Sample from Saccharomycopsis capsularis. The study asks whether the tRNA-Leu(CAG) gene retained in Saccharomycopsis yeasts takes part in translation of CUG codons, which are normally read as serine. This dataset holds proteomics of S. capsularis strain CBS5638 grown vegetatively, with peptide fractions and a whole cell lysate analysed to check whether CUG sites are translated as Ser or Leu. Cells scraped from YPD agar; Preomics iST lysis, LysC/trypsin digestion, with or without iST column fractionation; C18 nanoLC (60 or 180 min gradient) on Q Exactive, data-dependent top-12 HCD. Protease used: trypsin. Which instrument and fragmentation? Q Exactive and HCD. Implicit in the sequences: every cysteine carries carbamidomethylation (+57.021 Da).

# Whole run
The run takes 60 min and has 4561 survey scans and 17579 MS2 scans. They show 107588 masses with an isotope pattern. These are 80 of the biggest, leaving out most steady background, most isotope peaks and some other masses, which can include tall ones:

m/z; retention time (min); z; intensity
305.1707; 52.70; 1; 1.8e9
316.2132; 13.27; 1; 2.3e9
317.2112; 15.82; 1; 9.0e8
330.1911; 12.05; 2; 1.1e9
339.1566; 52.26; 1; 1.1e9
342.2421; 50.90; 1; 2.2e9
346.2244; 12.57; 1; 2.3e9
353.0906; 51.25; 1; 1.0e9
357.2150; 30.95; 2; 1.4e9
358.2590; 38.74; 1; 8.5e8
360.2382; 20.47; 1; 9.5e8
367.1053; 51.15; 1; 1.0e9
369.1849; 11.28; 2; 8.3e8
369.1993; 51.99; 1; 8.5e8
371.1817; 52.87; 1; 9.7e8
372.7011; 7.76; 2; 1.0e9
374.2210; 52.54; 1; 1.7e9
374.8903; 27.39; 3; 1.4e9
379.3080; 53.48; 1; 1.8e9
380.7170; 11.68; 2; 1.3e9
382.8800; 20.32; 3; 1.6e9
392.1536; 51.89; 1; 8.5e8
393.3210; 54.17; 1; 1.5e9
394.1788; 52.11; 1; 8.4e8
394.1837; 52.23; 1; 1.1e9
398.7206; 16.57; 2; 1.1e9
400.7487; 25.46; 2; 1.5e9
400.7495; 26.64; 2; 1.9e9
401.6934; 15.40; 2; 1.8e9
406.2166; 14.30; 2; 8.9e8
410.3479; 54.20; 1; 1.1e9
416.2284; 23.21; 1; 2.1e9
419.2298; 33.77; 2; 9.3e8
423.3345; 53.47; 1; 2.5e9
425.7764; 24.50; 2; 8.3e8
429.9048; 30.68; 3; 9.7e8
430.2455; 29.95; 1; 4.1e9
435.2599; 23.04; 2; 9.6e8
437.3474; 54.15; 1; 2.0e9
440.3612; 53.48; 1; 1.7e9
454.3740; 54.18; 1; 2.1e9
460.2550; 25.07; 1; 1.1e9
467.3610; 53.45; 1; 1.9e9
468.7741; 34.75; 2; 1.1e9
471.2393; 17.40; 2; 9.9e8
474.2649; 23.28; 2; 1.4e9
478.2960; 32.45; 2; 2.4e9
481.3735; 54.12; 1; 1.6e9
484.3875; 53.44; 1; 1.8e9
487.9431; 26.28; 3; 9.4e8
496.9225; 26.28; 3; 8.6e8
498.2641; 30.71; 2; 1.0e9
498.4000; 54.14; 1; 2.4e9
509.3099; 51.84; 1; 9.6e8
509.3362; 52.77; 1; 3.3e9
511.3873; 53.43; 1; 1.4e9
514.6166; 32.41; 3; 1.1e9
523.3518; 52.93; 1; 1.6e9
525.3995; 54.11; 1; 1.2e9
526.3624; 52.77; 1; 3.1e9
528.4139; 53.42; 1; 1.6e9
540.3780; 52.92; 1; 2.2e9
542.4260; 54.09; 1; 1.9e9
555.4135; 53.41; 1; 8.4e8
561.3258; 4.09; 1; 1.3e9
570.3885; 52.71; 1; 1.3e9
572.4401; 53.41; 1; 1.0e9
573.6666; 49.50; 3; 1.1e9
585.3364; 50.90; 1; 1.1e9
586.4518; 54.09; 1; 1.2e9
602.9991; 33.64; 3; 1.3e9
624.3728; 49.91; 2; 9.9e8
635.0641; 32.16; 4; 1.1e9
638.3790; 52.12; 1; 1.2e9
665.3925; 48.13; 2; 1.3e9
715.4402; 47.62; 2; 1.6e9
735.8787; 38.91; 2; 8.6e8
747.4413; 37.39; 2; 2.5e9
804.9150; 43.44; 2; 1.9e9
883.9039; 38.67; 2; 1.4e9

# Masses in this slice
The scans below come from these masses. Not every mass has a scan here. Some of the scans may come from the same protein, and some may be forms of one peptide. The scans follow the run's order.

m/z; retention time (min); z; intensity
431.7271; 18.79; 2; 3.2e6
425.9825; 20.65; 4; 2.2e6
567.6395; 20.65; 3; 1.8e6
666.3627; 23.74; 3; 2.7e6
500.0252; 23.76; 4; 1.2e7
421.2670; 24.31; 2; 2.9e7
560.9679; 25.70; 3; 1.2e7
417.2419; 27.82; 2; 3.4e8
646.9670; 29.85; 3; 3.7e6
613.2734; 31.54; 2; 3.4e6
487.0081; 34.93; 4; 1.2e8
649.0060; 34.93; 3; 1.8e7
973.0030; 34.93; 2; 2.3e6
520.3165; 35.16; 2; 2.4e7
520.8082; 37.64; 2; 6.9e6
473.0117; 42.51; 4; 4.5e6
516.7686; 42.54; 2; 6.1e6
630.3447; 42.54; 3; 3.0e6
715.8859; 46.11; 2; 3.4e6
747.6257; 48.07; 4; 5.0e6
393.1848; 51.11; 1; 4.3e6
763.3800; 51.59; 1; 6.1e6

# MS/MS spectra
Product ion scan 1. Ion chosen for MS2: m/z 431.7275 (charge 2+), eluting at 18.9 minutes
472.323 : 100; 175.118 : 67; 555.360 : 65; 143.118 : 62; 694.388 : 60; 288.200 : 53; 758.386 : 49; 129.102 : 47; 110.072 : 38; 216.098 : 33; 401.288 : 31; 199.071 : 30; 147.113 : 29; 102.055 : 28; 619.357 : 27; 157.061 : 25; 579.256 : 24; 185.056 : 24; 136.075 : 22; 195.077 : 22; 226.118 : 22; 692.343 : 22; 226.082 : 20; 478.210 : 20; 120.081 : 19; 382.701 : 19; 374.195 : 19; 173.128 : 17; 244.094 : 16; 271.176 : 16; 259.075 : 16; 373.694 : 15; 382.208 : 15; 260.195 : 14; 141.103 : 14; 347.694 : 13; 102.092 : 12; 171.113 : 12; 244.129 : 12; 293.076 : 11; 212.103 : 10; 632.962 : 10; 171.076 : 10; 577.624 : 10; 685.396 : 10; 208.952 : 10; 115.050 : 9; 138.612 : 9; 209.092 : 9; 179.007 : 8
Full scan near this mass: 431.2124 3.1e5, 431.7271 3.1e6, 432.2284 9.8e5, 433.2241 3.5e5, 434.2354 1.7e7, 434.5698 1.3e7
Peptide: NEM[Oxidation]ALLR
Estimated confidence: near certain
Other contenders: none in contention
Source protein: Ubiquinol--cytochrome-c reductase subunit (DASC09_014160, A0AAV5QHD9, Saccharomycopsis crataegensis)
Explained peaks:
472.32: y4
175.12: y1
555.36: y5-CH4SO
288.20: y2
216.10: a2
401.29: y3
102.06: immonium E
619.36: y5
226.08: b2-H2O
244.09: b2
271.18: y2-NH3

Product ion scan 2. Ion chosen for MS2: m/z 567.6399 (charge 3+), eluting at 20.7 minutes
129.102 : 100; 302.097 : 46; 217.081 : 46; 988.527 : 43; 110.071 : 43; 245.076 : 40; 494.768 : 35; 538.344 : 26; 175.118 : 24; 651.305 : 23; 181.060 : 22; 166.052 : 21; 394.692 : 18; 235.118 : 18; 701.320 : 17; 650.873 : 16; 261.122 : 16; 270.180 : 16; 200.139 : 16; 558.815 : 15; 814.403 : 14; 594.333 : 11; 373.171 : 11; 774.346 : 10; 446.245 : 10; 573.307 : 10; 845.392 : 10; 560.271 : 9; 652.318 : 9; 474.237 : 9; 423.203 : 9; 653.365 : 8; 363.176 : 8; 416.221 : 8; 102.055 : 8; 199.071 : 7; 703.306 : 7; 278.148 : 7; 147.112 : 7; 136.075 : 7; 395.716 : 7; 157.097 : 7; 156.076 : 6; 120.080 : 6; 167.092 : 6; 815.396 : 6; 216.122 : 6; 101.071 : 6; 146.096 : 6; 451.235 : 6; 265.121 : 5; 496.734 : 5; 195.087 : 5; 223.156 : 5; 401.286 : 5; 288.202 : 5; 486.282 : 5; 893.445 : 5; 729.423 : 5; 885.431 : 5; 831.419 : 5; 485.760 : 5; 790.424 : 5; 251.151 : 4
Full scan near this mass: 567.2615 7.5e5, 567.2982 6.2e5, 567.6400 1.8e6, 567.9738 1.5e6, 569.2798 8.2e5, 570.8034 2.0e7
Peptide: DEGVLAKPTHDHIIR
Estimated confidence: near certain
Other contenders: none in contention
Source protein: Ornithine aminotransferase (DASC09_019330, A0AAV5QID6, Saccharomycopsis crataegensis)
Explained peaks:
129.10: int(GV-CO)
302.10: b3
217.08: a2
988.53: y8
110.07: immonium H
245.08: b2
494.77: y8 2+
538.34: y4
175.12: y1
650.87: y11 2+
270.18: int(GVL)
200.14: int(AK)
558.82: y9 2+
594.33: y10 2+
446.25: y7 2+
653.37: y5
102.06: immonium E
395.72: y6 2+
157.10: int(GV)
223.16: int(HI-CO)
401.29: y3
288.20: y2
486.28: y13 3+
485.76: y8-H2O 2+
790.42: y6
251.15: int(HI)

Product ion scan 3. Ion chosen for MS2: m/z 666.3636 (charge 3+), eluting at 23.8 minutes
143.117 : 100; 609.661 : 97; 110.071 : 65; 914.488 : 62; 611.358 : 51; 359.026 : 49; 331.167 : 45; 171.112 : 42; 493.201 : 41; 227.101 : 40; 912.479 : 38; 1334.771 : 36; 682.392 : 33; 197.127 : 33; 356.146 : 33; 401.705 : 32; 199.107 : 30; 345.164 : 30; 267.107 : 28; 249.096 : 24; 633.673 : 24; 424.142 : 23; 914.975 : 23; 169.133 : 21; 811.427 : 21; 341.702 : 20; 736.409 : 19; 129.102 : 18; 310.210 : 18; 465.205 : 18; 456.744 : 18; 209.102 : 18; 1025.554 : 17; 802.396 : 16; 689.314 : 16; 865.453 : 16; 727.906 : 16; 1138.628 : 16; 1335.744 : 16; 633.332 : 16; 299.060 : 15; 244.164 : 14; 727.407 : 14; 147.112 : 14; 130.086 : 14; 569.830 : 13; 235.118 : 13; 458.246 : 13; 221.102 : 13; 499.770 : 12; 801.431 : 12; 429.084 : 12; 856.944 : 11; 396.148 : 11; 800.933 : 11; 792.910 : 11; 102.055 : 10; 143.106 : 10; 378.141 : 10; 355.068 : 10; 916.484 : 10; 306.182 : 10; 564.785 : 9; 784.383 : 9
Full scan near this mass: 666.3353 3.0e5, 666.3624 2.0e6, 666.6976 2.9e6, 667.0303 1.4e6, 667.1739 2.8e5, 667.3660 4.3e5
Peptide: VAPEEHPVLLTEAPRNPK
Estimated confidence: near certain
Other contenders: none in contention
Source protein: Actin (act1, Q9P3W8, Saccharomycopsis capsularis)
Explained peaks:
143.12: a2
609.66: y16 3+
110.07: immonium H
611.36: y5
171.11: b2
493.20: int(PEEH)
912.48: y8
1334.77: y12
682.39: y6
811.43: y7
341.70: y6 2+
736.41: y13 2+
129.10: y1-H2O
310.21: int(PVL)
456.74: y8 2+
1025.55: y9
865.45: y15 2+
727.91: y13-NH3 2+
1138.63: y10
244.16: y2
727.41: y13-H2O 2+
147.11: y1
130.09: y1-NH3
569.83: y10 2+
801.43: y14 2+ iso1
856.94: y15-NH3 2+
396.15: int(EEH)
800.93: y14 2+
102.06: immonium E
306.18: y5 2+

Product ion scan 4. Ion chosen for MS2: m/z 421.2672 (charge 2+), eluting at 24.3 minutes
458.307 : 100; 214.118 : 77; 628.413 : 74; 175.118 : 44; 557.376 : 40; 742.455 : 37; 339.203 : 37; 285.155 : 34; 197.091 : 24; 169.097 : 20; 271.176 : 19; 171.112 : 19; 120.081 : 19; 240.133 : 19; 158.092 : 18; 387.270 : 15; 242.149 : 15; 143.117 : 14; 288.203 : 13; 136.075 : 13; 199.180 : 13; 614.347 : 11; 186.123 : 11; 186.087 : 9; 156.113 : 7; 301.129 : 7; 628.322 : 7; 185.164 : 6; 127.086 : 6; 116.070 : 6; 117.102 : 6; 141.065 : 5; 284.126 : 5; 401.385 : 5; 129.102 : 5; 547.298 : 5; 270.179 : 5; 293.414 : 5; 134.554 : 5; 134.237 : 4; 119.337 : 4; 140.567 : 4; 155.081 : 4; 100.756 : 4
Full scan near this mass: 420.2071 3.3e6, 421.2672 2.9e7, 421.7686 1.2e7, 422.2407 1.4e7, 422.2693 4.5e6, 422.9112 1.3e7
Peptide: VNAVAVLR
Estimated confidence: near certain
Other contenders: none in contention
Source protein: Superoxide dismutase [Cu-Zn] (DASC09_023570, A0AAV5QKD6, Saccharomycopsis crataegensis)
Explained peaks:
458.31: y4
214.12: b2
628.41: y6
175.12: y1
557.38: y5
742.46: y7
285.16: b3
197.09: b2-NH3
271.18: y2-NH3
171.11: int(AV)
158.09: y1-NH3
387.27: y3
242.15: int(AVA)
143.12: int(AV-CO)
288.20: y2
186.12: a2
186.09: int(NA)
270.18: int(VAV)

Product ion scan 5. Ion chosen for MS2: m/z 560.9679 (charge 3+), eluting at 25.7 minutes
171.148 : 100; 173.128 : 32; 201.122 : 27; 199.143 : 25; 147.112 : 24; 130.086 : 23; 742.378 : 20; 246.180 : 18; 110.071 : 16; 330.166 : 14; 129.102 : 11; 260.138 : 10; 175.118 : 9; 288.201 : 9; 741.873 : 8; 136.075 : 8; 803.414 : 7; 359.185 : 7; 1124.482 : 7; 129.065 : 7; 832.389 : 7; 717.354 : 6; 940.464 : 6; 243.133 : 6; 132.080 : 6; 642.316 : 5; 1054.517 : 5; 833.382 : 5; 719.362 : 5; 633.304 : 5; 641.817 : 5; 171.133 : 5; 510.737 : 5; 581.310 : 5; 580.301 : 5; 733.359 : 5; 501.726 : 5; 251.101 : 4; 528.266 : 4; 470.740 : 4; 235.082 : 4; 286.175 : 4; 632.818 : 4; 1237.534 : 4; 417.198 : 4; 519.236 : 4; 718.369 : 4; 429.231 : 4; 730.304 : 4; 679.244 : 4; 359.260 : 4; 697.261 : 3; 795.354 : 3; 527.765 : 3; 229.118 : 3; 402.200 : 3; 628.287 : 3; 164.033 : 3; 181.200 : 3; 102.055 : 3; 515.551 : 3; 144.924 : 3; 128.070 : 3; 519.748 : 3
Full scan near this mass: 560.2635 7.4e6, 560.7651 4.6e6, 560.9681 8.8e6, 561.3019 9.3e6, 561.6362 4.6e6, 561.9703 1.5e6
Peptide: VVSLEVNHNSQN[Deamidated]IVK
Estimated confidence: toss-up
Other contenders: VVSLEVNHN[Deamidated]SQNIVK, toss-up; VVSLEVNHNSQ[Deamidated]NIVK, long shot
Source protein: Eukaryotic translation initiation factor 5B (DASC09_022390, A0AAV5QJK6, Saccharomycopsis crataegensis)
Explained peaks (best match):
171.15: a2
173.13: int(SL-CO)
201.12: int(SL)
199.14: b2
147.11: y1
130.09: y1-NH3
246.18: y2
110.07: immonium H
330.17: int(SLE)
129.10: y1-H2O
741.87: y13 2+
803.41: y7
940.46: y8
243.13: int(LE)
642.32: y11 2+ iso1
1054.52: y9
633.30: y11-NH3 2+
641.82: y11 2+
733.36: y13-NH3 2+
528.27: y9 2+ iso1
470.74: y8 2+
286.18: b3
632.82: y11-H2O 2+
718.37: b13 2+
429.23: int(VSLE)
359.26: y3
527.77: y9 2+
229.12: int(EV)
102.06: immonium E

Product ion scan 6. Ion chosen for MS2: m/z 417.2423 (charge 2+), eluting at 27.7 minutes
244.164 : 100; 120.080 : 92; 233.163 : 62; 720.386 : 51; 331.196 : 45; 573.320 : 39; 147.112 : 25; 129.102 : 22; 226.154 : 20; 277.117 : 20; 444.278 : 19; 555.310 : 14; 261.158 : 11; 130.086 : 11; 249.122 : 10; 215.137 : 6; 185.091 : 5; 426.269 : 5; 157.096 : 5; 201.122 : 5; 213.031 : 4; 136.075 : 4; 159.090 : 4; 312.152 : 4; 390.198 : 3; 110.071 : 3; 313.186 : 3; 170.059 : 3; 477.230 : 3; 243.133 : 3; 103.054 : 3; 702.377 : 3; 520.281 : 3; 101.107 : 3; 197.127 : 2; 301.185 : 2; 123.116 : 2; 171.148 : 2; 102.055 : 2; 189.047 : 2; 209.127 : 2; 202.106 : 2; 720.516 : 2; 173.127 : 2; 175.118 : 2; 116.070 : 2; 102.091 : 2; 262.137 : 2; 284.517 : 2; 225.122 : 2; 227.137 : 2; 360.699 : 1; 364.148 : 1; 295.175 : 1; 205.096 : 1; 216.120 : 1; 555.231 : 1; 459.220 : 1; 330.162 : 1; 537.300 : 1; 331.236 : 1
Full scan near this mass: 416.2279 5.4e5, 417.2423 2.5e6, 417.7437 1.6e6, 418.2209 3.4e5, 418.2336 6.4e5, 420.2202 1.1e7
Peptide: IFEISPK
Estimated confidence: near certain
Other contenders: none in contention
Source protein: Hsp90 family chaperone (DASC09_009120, A0AAV5QG49, Saccharomycopsis crataegensis)
Explained peaks:
244.16: y2
120.08: immonium F
233.16: a2
720.39: y6
331.20: y3
573.32: y5
147.11: y1
129.10: y1-H2O
226.15: y2-H2O
277.12: int(FE)
444.28: y4
555.31: y5-H2O
261.16: b2
130.09: y1-NH3
249.12: int(FE-CO)
215.14: int(EI-CO)
185.09: int(SP)
426.27: y4-H2O
157.10: int(SP-CO)
201.12: int(IS)
312.15: int(EIS-H2O)
390.20: b3
313.19: y3-H2O
477.23: int(FEIS)
243.13: int(EI)
702.38: y6-H2O
101.11: immonium K
102.06: immonium E
173.13: int(IS-CO)
225.12: int(EI-H2O)
227.14: y2-NH3
360.70: y6 2+
330.16: int(EIS)

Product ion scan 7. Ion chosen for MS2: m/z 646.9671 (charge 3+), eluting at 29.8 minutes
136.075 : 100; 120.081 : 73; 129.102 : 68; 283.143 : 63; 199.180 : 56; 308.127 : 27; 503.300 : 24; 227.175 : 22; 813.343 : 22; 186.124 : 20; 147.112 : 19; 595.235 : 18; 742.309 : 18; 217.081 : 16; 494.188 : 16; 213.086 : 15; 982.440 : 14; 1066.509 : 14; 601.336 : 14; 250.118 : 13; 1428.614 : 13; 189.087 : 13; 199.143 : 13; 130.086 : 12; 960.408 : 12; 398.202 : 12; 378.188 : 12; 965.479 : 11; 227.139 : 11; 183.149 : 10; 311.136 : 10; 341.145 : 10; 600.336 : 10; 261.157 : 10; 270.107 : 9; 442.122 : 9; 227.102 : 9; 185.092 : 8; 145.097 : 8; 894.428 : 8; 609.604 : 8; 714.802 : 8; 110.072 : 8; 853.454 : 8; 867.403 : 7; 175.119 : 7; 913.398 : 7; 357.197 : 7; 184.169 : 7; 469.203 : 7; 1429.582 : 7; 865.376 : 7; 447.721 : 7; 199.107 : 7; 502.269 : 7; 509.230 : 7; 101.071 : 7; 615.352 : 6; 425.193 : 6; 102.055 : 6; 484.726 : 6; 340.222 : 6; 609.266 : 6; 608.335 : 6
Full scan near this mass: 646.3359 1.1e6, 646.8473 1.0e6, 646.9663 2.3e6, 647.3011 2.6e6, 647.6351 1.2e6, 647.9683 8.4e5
Peptide: no confident match

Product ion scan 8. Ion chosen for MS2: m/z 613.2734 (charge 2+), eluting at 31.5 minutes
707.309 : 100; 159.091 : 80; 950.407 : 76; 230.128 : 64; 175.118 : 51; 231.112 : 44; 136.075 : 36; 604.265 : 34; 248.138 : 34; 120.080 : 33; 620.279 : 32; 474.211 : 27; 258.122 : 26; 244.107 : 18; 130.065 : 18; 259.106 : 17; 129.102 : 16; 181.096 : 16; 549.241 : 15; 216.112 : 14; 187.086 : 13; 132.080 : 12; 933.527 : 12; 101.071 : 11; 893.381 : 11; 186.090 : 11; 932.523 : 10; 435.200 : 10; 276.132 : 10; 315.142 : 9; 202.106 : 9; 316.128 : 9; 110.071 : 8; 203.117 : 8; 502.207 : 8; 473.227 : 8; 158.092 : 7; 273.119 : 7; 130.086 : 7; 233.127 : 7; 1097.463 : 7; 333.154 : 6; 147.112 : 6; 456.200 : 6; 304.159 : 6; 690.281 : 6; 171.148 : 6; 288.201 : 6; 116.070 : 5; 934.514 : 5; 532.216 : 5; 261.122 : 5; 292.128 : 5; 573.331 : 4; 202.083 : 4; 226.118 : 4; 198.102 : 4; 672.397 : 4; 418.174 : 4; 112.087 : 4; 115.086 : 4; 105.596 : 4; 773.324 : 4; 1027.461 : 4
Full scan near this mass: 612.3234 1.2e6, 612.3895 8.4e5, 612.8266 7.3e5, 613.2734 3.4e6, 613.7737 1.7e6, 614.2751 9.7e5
Peptide: QFGWSANMER
Estimated confidence: near certain
Other contenders: none in contention
Source protein: Hsp90 family chaperone (DASC09_009120, A0AAV5QG49, Saccharomycopsis crataegensis)
Explained peaks:
707.31: y6
159.09: immonium W
950.41: y8
175.12: y1
604.27: precursor-H2O 2+
248.14: a2
120.08: immonium F
620.28: y5
258.12: b2-H2O
244.11: int(GW)
259.11: b2-NH3
549.24: y4
216.11: int(GW-CO)
101.07: a1
893.38: y7
435.20: y3
276.13: b2
315.14: b3-H2O
316.13: b3-NH3
502.21: b4-NH3
158.09: y1-NH3
273.12: int(SAN)
1097.46: y9
333.15: b3
304.16: y2
690.28: y6-NH3
532.22: y4-NH3
418.17: y3-NH3
112.09: immonium R-NH3
773.32: b7-H2O

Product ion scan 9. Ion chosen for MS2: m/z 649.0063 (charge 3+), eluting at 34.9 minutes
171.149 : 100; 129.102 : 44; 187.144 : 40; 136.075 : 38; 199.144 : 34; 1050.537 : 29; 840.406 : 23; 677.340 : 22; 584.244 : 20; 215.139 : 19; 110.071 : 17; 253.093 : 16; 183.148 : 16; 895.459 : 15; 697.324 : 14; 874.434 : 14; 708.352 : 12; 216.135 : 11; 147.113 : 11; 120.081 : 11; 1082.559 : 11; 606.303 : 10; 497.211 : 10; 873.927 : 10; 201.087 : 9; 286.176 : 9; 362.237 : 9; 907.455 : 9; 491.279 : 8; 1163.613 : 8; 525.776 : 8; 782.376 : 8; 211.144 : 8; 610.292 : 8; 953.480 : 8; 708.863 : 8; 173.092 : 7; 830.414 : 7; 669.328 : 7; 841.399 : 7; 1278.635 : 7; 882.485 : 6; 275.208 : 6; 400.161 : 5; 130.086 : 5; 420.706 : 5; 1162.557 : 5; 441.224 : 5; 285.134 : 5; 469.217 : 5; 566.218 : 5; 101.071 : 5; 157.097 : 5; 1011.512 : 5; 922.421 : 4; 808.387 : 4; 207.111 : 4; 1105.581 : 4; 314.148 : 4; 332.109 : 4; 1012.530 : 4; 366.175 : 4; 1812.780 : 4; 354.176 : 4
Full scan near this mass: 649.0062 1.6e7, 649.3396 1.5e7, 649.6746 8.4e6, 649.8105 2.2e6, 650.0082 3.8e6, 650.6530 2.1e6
Peptide: VVSPFHDIPLYADESKK
Estimated confidence: near certain
Other contenders: none in contention
Source protein: Inorganic pyrophosphatase (DASC09_063420, A0AAV5QVN7, Saccharomycopsis crataegensis)
Explained peaks:
171.15: a2
129.10: y1-H2O
136.08: immonium Y
199.14: b2
1050.54: y9
840.41: y7
677.34: y6
110.07: immonium H
253.09: int(HD)
183.15: int(IP-CO)
895.46: b8
874.43: y15 2+ iso1
708.35: y12 2+
216.14: int(SK)
147.11: y1
120.08: immonium F
606.30: y5
497.21: int(PFHD)
873.93: y15 2+
286.18: b3
362.24: y3
491.28: y4
1163.61: y10
525.78: y9 2+
782.38: b7
211.14: int(IP)
610.29: int(PFHDI)
953.48: y8
830.41: y14 2+
1278.64: y11
275.21: y2
130.09: y1-NH3
420.71: y7 2+
285.13: int(FH)
469.22: int(SPFH)
1105.58: b10
366.18: int(HDI)

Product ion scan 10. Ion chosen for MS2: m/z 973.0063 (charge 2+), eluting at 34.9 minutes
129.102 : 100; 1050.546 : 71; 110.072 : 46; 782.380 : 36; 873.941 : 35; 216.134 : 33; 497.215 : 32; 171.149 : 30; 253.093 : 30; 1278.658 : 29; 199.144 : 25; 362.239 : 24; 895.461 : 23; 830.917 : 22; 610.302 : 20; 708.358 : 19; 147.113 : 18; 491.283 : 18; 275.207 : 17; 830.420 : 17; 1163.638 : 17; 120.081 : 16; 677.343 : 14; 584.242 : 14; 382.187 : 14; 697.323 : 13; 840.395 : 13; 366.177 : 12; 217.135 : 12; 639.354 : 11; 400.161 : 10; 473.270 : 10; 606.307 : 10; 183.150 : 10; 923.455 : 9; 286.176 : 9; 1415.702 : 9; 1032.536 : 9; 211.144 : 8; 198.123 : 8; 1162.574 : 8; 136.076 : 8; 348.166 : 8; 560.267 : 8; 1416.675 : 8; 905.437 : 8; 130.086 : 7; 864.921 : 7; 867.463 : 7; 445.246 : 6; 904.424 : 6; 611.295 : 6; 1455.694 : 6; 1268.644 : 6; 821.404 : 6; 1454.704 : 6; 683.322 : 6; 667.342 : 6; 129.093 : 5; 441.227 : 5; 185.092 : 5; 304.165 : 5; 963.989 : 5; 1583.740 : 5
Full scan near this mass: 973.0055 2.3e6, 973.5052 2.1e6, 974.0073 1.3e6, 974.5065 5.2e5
Same neutral mass as scan 9, in a different charge state and at about the same time. Shared peaks include that scan's y6, y7, y9, y10, y11, y12 2+, y14 2+ and y15 2+.
Peptide: VVSPFHDIPLYADESKK
Estimated confidence: near certain
Other contenders: none in contention
Source protein: Inorganic pyrophosphatase (DASC09_063420, A0AAV5QVN7, Saccharomycopsis crataegensis)
Explained peaks:
129.10: y1-H2O
1050.55: y9
110.07: immonium H
782.38: b7
873.94: y15 2+
216.13: int(SK)
497.22: int(PFHD)
171.15: a2
253.09: int(HD)
1278.66: y11
199.14: b2
362.24: y3
895.46: b8
830.92: y14 2+ iso1
708.36: y12 2+
147.11: y1
491.28: y4
275.21: y2
830.42: y14 2+
1163.64: y10
120.08: immonium F
677.34: y6
382.19: int(PFH)
840.40: y7
366.18: int(HDI)
400.16: int(FHD)
473.27: y4-H2O
606.31: y5
183.15: int(IP-CO)
923.46: y16 2+
286.18: b3
1415.70: y12
1032.54: y9-H2O
211.14: int(IP)
198.12: int(SK-H2O)
136.08: immonium Y
560.27: int(PLYAD)
130.09: y1-NH3
864.92: y15-H2O 2+
445.25: int(PLYA)
1268.64: b11
821.40: y14-H2O 2+
1454.70: b13
185.09: int(SP)
963.99: precursor-H2O 2+

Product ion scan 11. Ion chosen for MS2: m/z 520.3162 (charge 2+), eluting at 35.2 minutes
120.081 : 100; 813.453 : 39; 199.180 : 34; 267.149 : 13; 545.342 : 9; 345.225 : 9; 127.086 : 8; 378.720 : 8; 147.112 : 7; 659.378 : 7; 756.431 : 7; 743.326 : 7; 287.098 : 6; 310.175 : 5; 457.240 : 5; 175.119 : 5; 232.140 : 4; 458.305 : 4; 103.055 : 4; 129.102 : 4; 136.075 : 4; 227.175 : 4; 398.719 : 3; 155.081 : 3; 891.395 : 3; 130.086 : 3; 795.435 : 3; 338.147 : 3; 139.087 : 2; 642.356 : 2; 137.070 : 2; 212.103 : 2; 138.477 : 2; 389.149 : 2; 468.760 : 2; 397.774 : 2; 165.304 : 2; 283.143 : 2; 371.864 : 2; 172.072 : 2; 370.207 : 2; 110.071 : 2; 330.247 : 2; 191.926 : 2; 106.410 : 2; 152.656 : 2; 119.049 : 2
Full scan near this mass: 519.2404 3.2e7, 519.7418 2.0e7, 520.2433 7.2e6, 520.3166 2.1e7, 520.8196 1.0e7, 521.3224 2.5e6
Peptide: LIGPNSILGR
Estimated confidence: near certain
Other contenders: none in contention
Source protein: Superoxide dismutase [Cu-Zn] (DASC09_023570, A0AAV5QKD6, Saccharomycopsis crataegensis)
Explained peaks:
813.45: y8
199.18: a2
545.34: y5
345.23: y3
378.72: y7 2+
659.38: y6
756.43: y7
175.12: y1
232.14: y2
458.31: y4
227.18: b2
398.72: y8-NH3 2+
795.44: y8-H2O
642.36: y6-NH3
370.21: y7-NH3 2+

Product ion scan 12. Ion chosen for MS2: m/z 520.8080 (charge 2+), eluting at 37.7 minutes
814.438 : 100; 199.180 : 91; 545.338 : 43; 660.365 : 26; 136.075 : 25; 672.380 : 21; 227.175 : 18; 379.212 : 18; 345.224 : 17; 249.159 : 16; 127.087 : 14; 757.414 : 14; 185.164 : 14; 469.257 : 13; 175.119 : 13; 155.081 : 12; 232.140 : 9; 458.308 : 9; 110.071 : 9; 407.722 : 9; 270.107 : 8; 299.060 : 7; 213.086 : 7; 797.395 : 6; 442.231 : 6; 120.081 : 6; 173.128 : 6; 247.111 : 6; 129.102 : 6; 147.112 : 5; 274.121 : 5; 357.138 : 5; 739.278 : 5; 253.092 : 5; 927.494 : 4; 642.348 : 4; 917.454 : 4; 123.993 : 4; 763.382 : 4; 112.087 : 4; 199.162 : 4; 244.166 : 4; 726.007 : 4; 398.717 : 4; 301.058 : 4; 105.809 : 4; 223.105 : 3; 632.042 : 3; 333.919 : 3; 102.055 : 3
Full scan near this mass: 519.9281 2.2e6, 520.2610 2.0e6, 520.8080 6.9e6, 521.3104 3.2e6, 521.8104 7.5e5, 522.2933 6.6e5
Against scan 11, the neutral mass is about 0.98 Da heavier. Recurring here: scan 11's b2, y1, y2, y3, y4 and y5. Shifted by that mass, divided by the ion's charge: that scan's y6 to 660.37, y7 to 757.41, y7 2+ to 379.21, y8 to 814.44.
Peptide: LIGPN[Deamidated]SILGR
Estimated confidence: near certain
Other contenders: none in contention
Source protein: Superoxide dismutase [Cu-Zn] (DASC09_023570, A0AAV5QKD6, Saccharomycopsis crataegensis)
Explained peaks:
814.44: y8
199.18: a2
545.34: y5
660.37: y6
227.18: b2
379.21: y7 2+
345.22: y3
127.09: int(GP-CO)
757.41: y7
175.12: y1
155.08: int(GP)
232.14: y2
458.31: y4
407.72: y8 2+
270.11: int(GPN[Deamidated])
213.09: int(PN[Deamidated])
357.14: int(GPN[Deamidated]S)
642.35: y6-H2O
112.09: immonium R-NH3
398.72: y8-H2O 2+

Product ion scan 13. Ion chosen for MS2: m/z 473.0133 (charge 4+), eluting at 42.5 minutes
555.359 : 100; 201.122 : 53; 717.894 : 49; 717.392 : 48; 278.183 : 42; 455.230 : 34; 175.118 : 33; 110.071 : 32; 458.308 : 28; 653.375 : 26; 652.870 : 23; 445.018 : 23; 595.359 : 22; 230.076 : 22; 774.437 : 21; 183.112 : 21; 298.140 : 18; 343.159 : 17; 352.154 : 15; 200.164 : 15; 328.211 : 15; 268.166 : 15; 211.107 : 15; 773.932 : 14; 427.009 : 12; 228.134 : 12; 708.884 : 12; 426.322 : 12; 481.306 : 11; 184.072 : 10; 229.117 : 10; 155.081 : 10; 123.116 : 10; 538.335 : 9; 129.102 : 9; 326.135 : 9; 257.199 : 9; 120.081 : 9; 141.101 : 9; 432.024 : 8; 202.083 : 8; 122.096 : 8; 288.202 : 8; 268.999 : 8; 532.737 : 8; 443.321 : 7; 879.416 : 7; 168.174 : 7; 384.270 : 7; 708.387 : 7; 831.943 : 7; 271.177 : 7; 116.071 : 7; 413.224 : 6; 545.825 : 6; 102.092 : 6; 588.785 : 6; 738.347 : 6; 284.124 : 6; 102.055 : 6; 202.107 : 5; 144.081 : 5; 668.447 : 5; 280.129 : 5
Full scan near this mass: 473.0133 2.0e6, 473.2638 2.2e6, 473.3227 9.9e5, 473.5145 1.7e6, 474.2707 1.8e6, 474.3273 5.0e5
Peptide: LNDIEDVERHLPGLLR
Estimated confidence: near certain
Other contenders: none in contention
Source protein: Inorganic pyrophosphatase (DASC09_063420, A0AAV5QVN7, Saccharomycopsis crataegensis)
Explained peaks:
555.36: y5
201.12: int(DI-CO)
717.89: y12 2+ iso1
717.39: y12 2+
278.18: y5 2+
175.12: y1
110.07: immonium H
458.31: y4
653.38: y11 2+ iso1
652.87: y11 2+
595.36: y10 2+
230.08: int(ND)
774.44: y13 2+ iso1
343.16: b3
268.17: int(LPG)
211.11: b2-NH3
773.93: y13 2+
228.13: b2
708.88: y12-NH3 2+
481.31: y8 2+
229.12: int(DI)
155.08: int(PG)
538.34: y5-NH3
326.14: b3-NH3
202.08: int(ND-CO)
288.20: y2
708.39: y12-H2O 2+
271.18: y2-NH3
545.83: y9 2+
102.06: immonium E
668.45: y6

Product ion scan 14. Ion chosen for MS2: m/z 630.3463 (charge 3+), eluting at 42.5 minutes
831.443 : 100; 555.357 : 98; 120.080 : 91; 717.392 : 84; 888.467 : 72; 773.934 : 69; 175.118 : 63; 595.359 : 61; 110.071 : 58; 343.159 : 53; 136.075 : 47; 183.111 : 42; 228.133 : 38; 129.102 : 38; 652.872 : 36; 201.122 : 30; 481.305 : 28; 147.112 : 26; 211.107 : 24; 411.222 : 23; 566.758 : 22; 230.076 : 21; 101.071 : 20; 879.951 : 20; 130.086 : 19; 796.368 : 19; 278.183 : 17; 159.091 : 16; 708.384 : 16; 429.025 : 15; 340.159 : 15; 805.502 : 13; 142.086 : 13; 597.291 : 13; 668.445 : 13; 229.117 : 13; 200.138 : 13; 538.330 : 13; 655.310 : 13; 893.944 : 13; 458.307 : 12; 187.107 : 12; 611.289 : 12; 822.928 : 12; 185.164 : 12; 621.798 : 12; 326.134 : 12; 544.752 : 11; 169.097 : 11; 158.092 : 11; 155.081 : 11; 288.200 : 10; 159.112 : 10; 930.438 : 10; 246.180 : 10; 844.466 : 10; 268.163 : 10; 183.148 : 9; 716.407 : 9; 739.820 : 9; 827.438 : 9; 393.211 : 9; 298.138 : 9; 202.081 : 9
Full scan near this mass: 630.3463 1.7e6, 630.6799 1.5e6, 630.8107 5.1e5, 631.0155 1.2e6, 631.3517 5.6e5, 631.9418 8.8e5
The same neutral mass as scan 13, in a different charge state and at about the same time. Shared peaks include scan 13's y5, y5 2+, y6, y8 2+, y10 2+, y11 2+, y12 2+ and y13 2+.
Peptide: LNDIEDVERHLPGLLR
Estimated confidence: near certain
Other contenders: none in contention
Source protein: Inorganic pyrophosphatase (DASC09_063420, A0AAV5QVN7, Saccharomycopsis crataegensis)
Explained peaks:
831.44: y14 2+
555.36: y5
717.39: y12 2+
888.47: y15 2+
773.93: y13 2+
175.12: y1
595.36: y10 2+
110.07: immonium H
343.16: b3
228.13: b2
652.87: y11 2+
201.12: int(DI-CO)
481.31: y8 2+
211.11: b2-NH3
230.08: int(ND)
879.95: y15-NH3 2+
278.18: y5 2+
708.38: y12-H2O 2+
805.50: y7
668.45: y6
229.12: int(DI)
200.14: a2
538.33: y5-NH3
458.31: y4
611.29: b10 2+
822.93: y14-NH3 2+
326.13: b3-NH3
158.09: y1-NH3
155.08: int(PG)
288.20: y2
268.16: int(LPG)
202.08: int(ND-CO)

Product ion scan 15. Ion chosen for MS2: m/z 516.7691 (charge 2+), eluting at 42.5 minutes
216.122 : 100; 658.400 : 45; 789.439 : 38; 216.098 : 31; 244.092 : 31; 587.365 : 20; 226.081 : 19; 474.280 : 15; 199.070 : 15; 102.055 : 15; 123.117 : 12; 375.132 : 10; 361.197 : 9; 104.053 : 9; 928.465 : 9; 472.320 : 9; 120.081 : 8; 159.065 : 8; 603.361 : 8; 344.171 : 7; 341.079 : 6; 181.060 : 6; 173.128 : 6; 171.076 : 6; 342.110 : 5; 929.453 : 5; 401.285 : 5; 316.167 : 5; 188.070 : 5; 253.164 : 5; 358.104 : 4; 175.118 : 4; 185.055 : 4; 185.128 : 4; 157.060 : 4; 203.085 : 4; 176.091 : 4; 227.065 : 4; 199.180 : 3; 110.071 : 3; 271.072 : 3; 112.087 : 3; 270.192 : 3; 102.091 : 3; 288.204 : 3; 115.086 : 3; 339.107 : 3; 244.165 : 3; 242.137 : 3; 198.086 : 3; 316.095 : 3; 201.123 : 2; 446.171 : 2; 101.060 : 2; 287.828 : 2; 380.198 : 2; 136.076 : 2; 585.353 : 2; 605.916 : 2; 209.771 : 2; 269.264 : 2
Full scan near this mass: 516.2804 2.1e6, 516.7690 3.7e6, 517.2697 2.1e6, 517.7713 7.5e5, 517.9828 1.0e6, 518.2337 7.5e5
Peptide: NEMALLRW
Estimated confidence: near certain
Other contenders: none in contention
Source protein: Ubiquinol--cytochrome-c reductase subunit (DASC09_014160, A0AAV5QHD9, Saccharomycopsis crataegensis)
Explained peaks:
658.40: y5
789.44: y6
216.10: a2
244.09: b2
587.37: y4
226.08: b2-H2O
474.28: y3
102.06: immonium E
375.13: b3
361.20: y2
104.05: immonium M
344.17: y2-NH3
316.17: int(MAL)
358.10: b3-NH3
185.13: int(AL)
203.09: int(MA)
227.07: b2-NH3
112.09: immonium R-NH3
270.19: int(LR)
446.17: b4

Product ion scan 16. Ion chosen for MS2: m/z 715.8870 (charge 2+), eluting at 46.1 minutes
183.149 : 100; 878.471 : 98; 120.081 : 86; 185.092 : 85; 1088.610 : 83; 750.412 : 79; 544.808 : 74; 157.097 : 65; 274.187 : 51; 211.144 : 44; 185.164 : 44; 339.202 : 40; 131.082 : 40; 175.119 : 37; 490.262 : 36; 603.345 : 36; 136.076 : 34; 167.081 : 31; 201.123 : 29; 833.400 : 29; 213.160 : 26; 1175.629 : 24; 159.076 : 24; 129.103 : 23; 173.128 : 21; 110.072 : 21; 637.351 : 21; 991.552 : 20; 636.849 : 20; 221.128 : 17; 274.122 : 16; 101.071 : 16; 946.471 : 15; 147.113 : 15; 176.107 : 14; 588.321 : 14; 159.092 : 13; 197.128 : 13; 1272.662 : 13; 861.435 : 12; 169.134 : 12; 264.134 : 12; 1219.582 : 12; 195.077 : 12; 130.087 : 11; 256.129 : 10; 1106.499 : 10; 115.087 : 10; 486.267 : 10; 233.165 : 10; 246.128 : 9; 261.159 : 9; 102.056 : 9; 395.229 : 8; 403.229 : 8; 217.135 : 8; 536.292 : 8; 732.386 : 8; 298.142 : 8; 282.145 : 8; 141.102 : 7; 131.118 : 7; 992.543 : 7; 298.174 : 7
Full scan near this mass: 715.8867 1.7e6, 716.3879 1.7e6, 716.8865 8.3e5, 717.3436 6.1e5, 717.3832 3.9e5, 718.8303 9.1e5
Peptide: SAPSPIQFLSEVR
Estimated confidence: near certain
Other contenders: none in contention
Source protein: DNA-directed RNA polymerase subunit beta (DASC09_021200, A0AAV5QIN3, Saccharomycopsis crataegensis)
Explained peaks:
183.15: int(PI-CO)
878.47: y7
120.08: immonium F
185.09: int(PS)
1088.61: y9
750.41: y6
544.81: y9 2+
157.10: int(PS-CO)
274.19: y2
211.14: int(PI)
339.20: int(PIQ)
131.08: a2
175.12: y1
490.26: y4
603.35: y5
167.08: int(PS-H2O)
201.12: int(LS)
1175.63: y10
159.08: b2
173.13: int(LS-CO)
637.35: y11 2+ iso1
991.55: y8
636.85: y11 2+
101.07: immonium Q
588.32: y10 2+
264.13: int(PSP-H2O)
256.13: b3
486.27: int(PIQF)
233.17: int(FL-CO)
261.16: int(FL)
102.06: immonium E
395.23: int(PSPI)
403.23: y3
536.29: y9-NH3 2+
282.15: int(PSP)
298.17: int(SPI)

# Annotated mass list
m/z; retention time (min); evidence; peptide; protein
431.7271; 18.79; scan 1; NEM[Oxidation]ALLR; Ubiquinol--cytochrome-c reductase subunit (A0AAV5QHD9)
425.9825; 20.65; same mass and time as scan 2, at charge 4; DEGVLAKPTHDHIIR; Ornithine aminotransferase (A0AAV5QID6)
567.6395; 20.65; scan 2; DEGVLAKPTHDHIIR; Ornithine aminotransferase (A0AAV5QID6)
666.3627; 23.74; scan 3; VAPEEHPVLLTEAPRNPK; act1
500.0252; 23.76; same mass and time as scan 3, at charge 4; VAPEEHPVLLTEAPRNPK; act1
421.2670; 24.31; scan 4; VNAVAVLR; Superoxide dismutase [Cu-Zn] (A0AAV5QKD6)
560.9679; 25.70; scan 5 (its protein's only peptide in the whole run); VVSLEVNHNSQN[Deamidated]IVK (site uncertain); Eukaryotic translation initiation factor 5B (A0AAV5QJK6) (rests on one peptide)
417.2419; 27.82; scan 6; IFEISPK; Hsp90 family chaperone (A0AAV5QG49)
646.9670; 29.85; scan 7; unknown; -
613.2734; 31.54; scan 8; QFGWSANMER; Hsp90 family chaperone (A0AAV5QG49)
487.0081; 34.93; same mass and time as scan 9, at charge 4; VVSPFHDIPLYADESKK; Inorganic pyrophosphatase (A0AAV5QVN7)
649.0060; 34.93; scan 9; VVSPFHDIPLYADESKK; Inorganic pyrophosphatase (A0AAV5QVN7)
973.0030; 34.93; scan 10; VVSPFHDIPLYADESKK; Inorganic pyrophosphatase (A0AAV5QVN7)
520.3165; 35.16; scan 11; LIGPNSILGR; Superoxide dismutase [Cu-Zn] (A0AAV5QKD6)
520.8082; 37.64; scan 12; LIGPN[Deamidated]SILGR; Superoxide dismutase [Cu-Zn] (A0AAV5QKD6)
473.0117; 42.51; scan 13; LNDIEDVERHLPGLLR; Inorganic pyrophosphatase (A0AAV5QVN7)
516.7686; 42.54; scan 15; NEMALLRW; Ubiquinol--cytochrome-c reductase subunit (A0AAV5QHD9)
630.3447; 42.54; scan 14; LNDIEDVERHLPGLLR; Inorganic pyrophosphatase (A0AAV5QVN7)
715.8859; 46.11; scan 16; SAPSPIQFLSEVR; DNA-directed RNA polymerase subunit beta (A0AAV5QIN3)
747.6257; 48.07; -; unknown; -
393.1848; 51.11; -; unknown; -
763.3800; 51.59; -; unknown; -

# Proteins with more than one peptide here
- Scans 1 and 15: 2 peptides of Ubiquinol--cytochrome-c reductase subunit (DASC09_014160, A0AAV5QHD9, Saccharomycopsis crataegensis). These scans cover residues 435-442 of its 442 residues.
- Scans 4, 11 and 12: 2 peptides of Superoxide dismutase [Cu-Zn] (DASC09_023570, A0AAV5QKD6, Saccharomycopsis crataegensis). These scans cover residues 2-9 and 107-116 of its 154 residues.
- Scans 6 and 8: 2 peptides of Hsp90 family chaperone (DASC09_009120, A0AAV5QG49, Saccharomycopsis crataegensis). These scans cover residues 577-586 and 607-613 of its 703 residues.
- Scans 9, 10, 13 and 14: 2 peptides of Inorganic pyrophosphatase (DASC09_063420, A0AAV5QVN7, Saccharomycopsis crataegensis). These scans cover residues 26-42 and 169-184 of its 287 residues.